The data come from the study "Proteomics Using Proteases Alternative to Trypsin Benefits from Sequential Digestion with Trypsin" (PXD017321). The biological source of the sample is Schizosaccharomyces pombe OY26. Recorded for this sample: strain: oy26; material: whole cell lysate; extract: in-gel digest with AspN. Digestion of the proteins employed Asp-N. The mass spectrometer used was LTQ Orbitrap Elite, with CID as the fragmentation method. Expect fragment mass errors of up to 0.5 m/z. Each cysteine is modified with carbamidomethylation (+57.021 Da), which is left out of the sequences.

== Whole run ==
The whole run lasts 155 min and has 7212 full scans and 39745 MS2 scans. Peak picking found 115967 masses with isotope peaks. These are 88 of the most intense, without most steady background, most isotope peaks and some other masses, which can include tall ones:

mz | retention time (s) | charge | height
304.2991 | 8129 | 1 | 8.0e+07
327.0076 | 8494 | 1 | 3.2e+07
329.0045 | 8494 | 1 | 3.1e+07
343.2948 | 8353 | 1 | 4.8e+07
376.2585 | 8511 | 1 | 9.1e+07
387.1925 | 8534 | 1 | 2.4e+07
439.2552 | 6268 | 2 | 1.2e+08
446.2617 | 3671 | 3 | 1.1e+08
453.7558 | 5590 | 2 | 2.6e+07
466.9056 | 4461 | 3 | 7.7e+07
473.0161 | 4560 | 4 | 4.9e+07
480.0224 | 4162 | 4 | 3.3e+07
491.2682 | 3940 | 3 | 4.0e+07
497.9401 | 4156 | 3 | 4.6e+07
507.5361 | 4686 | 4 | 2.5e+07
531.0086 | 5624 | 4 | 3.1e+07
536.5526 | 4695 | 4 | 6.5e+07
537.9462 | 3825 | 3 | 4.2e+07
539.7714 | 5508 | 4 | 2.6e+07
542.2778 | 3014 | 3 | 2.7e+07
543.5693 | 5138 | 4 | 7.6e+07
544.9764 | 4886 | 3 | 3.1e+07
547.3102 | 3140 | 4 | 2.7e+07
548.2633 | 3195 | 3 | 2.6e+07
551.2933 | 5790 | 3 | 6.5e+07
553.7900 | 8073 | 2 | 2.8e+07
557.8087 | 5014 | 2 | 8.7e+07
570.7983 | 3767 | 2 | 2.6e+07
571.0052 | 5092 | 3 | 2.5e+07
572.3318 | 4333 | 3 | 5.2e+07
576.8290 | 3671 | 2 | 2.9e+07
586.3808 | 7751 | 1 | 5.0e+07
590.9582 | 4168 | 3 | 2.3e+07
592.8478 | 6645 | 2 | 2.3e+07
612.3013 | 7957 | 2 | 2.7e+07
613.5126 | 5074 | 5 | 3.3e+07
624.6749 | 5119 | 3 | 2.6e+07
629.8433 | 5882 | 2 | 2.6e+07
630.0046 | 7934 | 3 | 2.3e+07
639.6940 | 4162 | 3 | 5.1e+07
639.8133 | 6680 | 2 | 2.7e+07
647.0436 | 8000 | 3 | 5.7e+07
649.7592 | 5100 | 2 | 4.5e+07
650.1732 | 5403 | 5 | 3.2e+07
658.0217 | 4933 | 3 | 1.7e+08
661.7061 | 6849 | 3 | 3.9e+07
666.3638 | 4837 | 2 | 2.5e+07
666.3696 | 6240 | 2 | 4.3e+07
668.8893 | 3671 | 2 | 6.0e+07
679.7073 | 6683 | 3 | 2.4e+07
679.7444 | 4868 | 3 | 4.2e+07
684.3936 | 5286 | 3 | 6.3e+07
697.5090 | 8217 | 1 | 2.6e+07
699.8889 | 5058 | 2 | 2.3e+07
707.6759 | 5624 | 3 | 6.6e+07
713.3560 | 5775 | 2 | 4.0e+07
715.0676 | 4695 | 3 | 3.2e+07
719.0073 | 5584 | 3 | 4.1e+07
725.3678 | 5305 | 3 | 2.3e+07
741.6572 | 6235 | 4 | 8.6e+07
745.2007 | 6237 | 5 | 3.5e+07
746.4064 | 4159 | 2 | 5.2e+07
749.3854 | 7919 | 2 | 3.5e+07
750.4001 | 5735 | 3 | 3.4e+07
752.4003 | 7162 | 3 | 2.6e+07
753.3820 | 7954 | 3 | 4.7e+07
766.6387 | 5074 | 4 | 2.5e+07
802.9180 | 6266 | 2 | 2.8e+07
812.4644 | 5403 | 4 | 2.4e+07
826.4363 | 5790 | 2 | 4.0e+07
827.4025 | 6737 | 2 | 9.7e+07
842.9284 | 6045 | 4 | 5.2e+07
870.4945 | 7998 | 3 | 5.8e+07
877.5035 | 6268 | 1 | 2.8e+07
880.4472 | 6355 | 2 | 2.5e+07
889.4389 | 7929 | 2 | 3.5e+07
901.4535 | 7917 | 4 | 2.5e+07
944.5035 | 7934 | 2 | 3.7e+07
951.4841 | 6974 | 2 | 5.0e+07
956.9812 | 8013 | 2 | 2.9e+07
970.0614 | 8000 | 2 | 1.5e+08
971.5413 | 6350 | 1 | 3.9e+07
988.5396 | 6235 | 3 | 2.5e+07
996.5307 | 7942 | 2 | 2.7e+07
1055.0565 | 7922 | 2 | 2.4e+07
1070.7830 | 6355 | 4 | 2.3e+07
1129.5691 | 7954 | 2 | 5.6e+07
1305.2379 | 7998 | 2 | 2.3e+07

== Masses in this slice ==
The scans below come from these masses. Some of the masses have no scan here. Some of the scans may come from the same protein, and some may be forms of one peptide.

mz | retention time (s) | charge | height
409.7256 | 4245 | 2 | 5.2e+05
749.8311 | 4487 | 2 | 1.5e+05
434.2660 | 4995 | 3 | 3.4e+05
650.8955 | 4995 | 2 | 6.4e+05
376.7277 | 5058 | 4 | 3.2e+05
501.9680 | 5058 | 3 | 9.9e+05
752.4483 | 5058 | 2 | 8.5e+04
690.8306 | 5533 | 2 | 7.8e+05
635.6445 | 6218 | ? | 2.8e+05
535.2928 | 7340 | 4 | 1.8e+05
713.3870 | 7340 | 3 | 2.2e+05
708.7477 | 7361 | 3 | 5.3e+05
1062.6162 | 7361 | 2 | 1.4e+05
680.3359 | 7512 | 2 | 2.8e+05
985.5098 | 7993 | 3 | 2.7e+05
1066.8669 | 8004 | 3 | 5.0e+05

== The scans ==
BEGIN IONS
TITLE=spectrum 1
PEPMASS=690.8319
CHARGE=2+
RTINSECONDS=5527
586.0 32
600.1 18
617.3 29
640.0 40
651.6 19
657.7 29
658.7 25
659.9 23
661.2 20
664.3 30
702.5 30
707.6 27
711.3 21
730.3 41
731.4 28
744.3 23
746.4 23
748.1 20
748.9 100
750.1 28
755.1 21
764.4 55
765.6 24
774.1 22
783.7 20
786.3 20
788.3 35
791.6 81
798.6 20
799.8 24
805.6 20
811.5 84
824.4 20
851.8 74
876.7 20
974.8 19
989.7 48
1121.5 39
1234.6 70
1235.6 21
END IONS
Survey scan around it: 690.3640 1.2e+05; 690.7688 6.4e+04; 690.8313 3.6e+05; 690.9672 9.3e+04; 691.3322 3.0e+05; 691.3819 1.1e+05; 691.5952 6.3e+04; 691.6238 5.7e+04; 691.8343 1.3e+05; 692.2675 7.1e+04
Candidate: DLDWSGYRGAIQ (confidence 90%)
Protein: L-2-aminoadipate reductase (lys1, P40976)
Ions assigned:
1234.6	b11+
764.4	y7+
1121.5	b10+
617.3	b5+
707.6	y6+
746.4	y7-H2O+
1235.6	b11+ 13C

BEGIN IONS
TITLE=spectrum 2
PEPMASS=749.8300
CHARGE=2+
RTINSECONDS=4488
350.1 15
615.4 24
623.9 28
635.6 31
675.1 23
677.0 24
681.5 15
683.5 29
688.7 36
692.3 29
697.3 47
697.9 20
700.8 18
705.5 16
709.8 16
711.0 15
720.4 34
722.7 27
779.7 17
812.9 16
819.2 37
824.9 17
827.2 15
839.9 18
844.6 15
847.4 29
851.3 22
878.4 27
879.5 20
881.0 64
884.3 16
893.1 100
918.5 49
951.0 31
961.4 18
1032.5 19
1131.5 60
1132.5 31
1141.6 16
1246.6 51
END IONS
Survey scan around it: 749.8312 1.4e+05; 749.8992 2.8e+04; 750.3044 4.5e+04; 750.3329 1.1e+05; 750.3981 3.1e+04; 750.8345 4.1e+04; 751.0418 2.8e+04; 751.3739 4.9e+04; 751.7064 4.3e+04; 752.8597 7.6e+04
Candidate: DLEKEGSSDAVDFS (confidence 99%)
Protein: L-2-aminoadipate reductase (lys1, P40976)
Ions assigned:
1131.5	b11+
1246.6	b12+
697.3	b13++
1132.5	b11+ 13C
692.3	y13++
683.5	y13-H2O++
623.9	b12++
615.4	b5+
1032.5	b10+
961.4	b9+
1141.6	y11+
884.3	y9+
827.2	y8+
350.1	y3-H2O+

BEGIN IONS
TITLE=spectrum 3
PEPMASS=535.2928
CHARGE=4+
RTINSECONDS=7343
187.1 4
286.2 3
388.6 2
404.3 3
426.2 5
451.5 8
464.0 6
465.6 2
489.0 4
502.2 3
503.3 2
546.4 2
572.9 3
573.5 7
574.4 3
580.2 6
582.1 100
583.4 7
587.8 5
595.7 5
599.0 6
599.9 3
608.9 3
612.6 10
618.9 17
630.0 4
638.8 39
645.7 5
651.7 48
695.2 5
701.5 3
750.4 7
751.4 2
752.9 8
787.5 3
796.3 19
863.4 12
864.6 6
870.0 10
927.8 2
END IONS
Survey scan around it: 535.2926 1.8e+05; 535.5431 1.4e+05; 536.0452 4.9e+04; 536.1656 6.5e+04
Candidate: DAVDFSDLINFLNAKLSKK (confidence 99%)
Protein: L-2-aminoadipate reductase (lys1, P40976)
Ions assigned:
582.1	y10++
651.7	y17+++
638.8	y11++
796.3	y14++
863.4	b8+
612.6	y16-H2O+++
752.9	y13++
451.5	y8++
750.4	b7+
864.6	b8+ 13C
695.2	y12++
489.0	b9++
187.1	b2+
286.2	b3+
751.4	b7+ 13C

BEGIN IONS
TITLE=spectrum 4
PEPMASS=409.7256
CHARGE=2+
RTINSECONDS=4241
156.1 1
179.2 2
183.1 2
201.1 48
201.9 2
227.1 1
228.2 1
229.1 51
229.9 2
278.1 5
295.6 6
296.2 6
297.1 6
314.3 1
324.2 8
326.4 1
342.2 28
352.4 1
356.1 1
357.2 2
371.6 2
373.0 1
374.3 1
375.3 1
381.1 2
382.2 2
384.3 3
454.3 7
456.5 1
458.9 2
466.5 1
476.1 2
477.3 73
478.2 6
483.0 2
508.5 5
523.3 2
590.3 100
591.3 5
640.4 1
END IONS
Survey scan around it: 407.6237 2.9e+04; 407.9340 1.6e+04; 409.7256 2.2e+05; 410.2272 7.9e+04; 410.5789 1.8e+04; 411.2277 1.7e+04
Candidate: DLLAKVC (confidence 99%)
Protein: L-2-aminoadipate reductase (lys1, P40976)
Ions assigned:
590.3	y5+
477.3	y4+
229.1	b2+
201.1	a2+
342.2	b3+
324.2	b3-H2O+
295.6	y5++
478.2	y4+ 13C
591.3	y5+ 13C
278.1	y2+
179.2	y1+
523.3	b5-H2O+

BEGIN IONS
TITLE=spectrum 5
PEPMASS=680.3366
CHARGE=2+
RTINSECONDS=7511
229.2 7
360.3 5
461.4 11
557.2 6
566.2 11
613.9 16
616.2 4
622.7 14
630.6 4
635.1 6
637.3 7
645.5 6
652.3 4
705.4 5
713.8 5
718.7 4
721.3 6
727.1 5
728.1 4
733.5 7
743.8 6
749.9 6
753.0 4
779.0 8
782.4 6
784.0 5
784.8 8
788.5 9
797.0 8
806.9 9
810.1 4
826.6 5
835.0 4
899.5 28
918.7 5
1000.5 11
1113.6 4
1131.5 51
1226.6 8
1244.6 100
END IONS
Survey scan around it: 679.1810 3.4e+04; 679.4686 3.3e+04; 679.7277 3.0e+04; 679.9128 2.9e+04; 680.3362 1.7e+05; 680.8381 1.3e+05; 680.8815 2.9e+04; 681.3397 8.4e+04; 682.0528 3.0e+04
Candidate: DLMTPTQMNVLP (confidence 55%) / LDMTPTQMNVLP (confidence 40%)
Two adjacent residues could be the other way round.
Protein: L-2-aminoadipate reductase (lys1, P40976), if the peptide is right
Ions assigned, taking the likeliest candidate:
1244.6	y11+ or b11+
1131.5	y10+ or b10+
899.5	y8+
461.4	b4+
1000.5	y9+
1226.6	b11-H2O+ or y11-H2O+
360.3	b3+

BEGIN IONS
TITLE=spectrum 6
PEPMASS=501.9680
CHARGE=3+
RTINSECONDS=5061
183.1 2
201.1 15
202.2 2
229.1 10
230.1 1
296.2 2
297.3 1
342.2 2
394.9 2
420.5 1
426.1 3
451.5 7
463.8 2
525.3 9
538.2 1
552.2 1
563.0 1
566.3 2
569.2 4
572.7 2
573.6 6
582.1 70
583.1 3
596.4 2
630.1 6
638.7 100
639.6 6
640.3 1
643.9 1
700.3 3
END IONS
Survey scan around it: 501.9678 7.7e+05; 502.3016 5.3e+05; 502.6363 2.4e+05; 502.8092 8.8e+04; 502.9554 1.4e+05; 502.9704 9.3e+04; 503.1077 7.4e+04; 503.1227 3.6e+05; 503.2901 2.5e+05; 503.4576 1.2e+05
Against scan 3, this peptide measures about 634.26 Da lighter. Shared peaks include that scan's y10++ and y11++. Moved by the same mass: scan 3's b8+ to 229.1 (b2+ here).
Candidate: DLINFLNAKLSKK (confidence 90%)
Protein: L-2-aminoadipate reductase (lys1, P40976)
Ions assigned:
638.7	y11++
582.1	y10++
201.1	a2+
229.1	b2+
525.3	y9++
426.1	y11+++
394.9	y7++
463.8	y12+++
342.2	b3+

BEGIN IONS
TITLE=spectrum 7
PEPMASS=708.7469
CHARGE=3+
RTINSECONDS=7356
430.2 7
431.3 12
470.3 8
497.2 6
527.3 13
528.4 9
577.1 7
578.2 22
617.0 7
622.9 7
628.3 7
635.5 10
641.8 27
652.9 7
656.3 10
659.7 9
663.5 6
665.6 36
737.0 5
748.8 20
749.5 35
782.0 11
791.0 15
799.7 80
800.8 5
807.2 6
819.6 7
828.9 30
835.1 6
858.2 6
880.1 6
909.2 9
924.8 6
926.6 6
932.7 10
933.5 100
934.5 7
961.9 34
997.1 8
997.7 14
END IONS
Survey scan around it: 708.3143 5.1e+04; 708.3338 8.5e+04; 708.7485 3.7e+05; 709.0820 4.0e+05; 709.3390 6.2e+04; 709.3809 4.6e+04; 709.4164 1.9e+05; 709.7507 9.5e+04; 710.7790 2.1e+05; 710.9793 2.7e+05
Candidate: DQLLKLVVSASKDVTGPIGAL (confidence 90%)
Protein: L-2-aminoadipate reductase (lys1, P40976)
Ions assigned:
933.5	b18++
799.7	b15++
961.9	b19++
641.8	b12++ or b19+++
578.2	b11++
748.8	b14++
527.3	y6+
997.1	b20++
628.3	y7+

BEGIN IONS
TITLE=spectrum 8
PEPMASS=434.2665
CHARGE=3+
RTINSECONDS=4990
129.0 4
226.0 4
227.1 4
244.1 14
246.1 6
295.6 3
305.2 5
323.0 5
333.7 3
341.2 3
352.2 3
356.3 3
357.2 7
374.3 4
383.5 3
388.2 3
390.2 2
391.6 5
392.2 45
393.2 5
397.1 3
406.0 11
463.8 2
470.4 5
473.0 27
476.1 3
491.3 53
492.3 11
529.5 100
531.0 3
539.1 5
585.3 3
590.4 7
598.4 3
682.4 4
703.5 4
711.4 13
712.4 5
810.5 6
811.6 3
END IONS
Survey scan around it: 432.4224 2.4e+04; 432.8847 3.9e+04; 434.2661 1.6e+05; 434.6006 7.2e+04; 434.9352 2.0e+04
Candidate: DQLLKLVVSASK (confidence 99%)
Protein: L-2-aminoadipate reductase (lys1, P40976)
Ions assigned:
529.5	y10++
491.3	y5+
392.2	y4+
473.0	y9++
244.1	b2+
711.4	b6+
492.3	y5+ 13C
406.0	b7++
357.2	b3+
590.4	y6+
810.5	b7+
246.1	y5++
470.4	b4+
393.2	y4+ 13C
712.4	b6+ 13C
305.2	y3+
227.1	b2-NH3+
703.5	y7+
374.3	y4-H2O+
356.3	b6++
598.4	b5+
811.6	b7+ 13C
352.2	y7++
295.6	y6++

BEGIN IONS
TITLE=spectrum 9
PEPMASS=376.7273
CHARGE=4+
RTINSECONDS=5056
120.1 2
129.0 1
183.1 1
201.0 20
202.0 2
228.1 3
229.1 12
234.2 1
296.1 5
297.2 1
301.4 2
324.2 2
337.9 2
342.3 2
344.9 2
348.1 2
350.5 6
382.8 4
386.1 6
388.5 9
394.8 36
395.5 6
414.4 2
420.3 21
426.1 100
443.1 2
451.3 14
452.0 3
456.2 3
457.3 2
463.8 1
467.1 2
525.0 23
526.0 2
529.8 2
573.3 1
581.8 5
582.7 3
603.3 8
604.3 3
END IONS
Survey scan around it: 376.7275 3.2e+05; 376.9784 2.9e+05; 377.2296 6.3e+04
The same neutral mass as scan 6, in a different charge state and at about the same time. The peaks in common include that scan's b2+, y7++, y9++, y10++ and y11+++.
Candidate: DLINFLNAKLSKK (confidence 99%)
Protein: L-2-aminoadipate reductase (lys1, P40976)
Ions assigned:
426.1	y11+++
394.8	y7++
525.0	y9++
201.0	a2+
451.3	y8++ or b8++
229.1	b2+
388.5	y10+++
603.3	b5+ or y5+
581.8	y10++
456.2	b4+

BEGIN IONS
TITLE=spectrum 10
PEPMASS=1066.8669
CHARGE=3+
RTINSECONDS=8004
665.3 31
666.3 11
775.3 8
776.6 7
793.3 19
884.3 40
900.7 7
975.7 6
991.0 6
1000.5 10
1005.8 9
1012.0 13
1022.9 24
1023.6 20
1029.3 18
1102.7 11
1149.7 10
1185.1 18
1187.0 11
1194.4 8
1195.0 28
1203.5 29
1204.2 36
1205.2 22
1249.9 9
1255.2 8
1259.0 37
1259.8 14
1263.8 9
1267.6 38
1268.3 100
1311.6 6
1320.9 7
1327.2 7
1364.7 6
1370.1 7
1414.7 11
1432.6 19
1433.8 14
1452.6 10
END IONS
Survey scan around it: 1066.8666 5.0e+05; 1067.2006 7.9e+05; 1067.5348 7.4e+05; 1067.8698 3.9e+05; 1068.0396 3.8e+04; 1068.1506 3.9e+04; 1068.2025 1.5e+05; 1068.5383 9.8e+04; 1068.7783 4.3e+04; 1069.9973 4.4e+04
Candidate: DEDISIGTSSENAIPFVLRTFIQPSDSFL (confidence 90%)
Protein: L-2-aminoadipate reductase (lys1, P40976)
Ions assigned:
884.3	y15++
1267.6	b23++
1259.0	b23-H2O++ or b23-NH3++
665.3	y6+
1203.5	b22++
1022.9	b19++
1432.6	b14+
793.3	y7+
1185.1	y21++
666.3	y6+ 13C
1263.8	y23++
775.3	y7-H2O+

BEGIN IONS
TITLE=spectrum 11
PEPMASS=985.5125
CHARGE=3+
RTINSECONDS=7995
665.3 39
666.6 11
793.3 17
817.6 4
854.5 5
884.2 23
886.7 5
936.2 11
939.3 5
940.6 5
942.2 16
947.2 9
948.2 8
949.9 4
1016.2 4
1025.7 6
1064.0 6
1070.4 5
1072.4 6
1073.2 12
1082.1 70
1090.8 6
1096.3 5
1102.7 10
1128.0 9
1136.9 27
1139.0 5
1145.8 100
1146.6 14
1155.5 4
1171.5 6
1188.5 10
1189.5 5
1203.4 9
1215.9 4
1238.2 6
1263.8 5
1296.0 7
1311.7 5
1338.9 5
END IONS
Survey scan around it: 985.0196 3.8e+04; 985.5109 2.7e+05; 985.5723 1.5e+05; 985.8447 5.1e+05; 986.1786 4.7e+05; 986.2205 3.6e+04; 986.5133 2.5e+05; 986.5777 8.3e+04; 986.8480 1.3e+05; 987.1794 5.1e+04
Against scan 10, the neutral mass is about 244.06 Da lighter. Recurring here: scan 10's y6+, y7+, y15++ and y23++. Shifted by that mass, divided by the ion's charge: scan 10's b14+ to 1188.5 (b12+ here), b23++ to 1145.8 (b21++ here).
Candidate: DISIGTSSENAIPFVLRTFIQPSDSFL (confidence 60%) / anything else (confidence 40%)
Protein: L-2-aminoadipate reductase (lys1, P40976), if the peptide is right
Ions assigned:
1145.8	b21++
1082.1	b20++
665.3	y6+
884.2	y15++
793.3	y7+
1188.5	b12+
1171.5	b12-NH3+
1338.9	b25++
1263.8	y23++
1189.5	b12+ 13C
940.6	y16++

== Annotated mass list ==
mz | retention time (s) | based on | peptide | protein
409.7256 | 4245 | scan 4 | DLLAKVC | lys1
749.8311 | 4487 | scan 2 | DLEKEGSSDAVDFS | lys1
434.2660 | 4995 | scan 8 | DQLLKLVVSASK | lys1
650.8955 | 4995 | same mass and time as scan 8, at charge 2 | DQLLKLVVSASK | lys1
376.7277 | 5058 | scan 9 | DLINFLNAKLSKK | lys1
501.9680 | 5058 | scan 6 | DLINFLNAKLSKK | lys1
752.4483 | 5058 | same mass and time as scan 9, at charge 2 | DLINFLNAKLSKK | lys1
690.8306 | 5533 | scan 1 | DLDWSGYRGAIQ | lys1
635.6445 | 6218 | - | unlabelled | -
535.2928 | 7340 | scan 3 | DAVDFSDLINFLNAKLSKK | lys1
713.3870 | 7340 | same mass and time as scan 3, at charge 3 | DAVDFSDLINFLNAKLSKK | lys1
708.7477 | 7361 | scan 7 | DQLLKLVVSASKDVTGPIGAL | lys1
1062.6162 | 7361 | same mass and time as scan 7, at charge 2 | DQLLKLVVSASKDVTGPIGAL | lys1
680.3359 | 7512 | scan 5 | DLMTPTQMNVLP (uncertain) | lys1, if the peptide is right
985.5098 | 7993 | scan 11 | DISIGTSSENAIPFVLRTFIQPSDSFL (uncertain) | lys1, if the peptide is right
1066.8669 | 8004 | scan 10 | DEDISIGTSSENAIPFVLRTFIQPSDSFL | lys1

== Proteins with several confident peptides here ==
- Scans 1, 2, 3, 4, 6, 7, 8, 9 and 10: 8 peptides of L-2-aminoadipate reductase (lys1, P40976). These scans cover residues 93-155, 234-254 and 271-282 of its 1419 residues. Scans 5 and 11 may belong here too.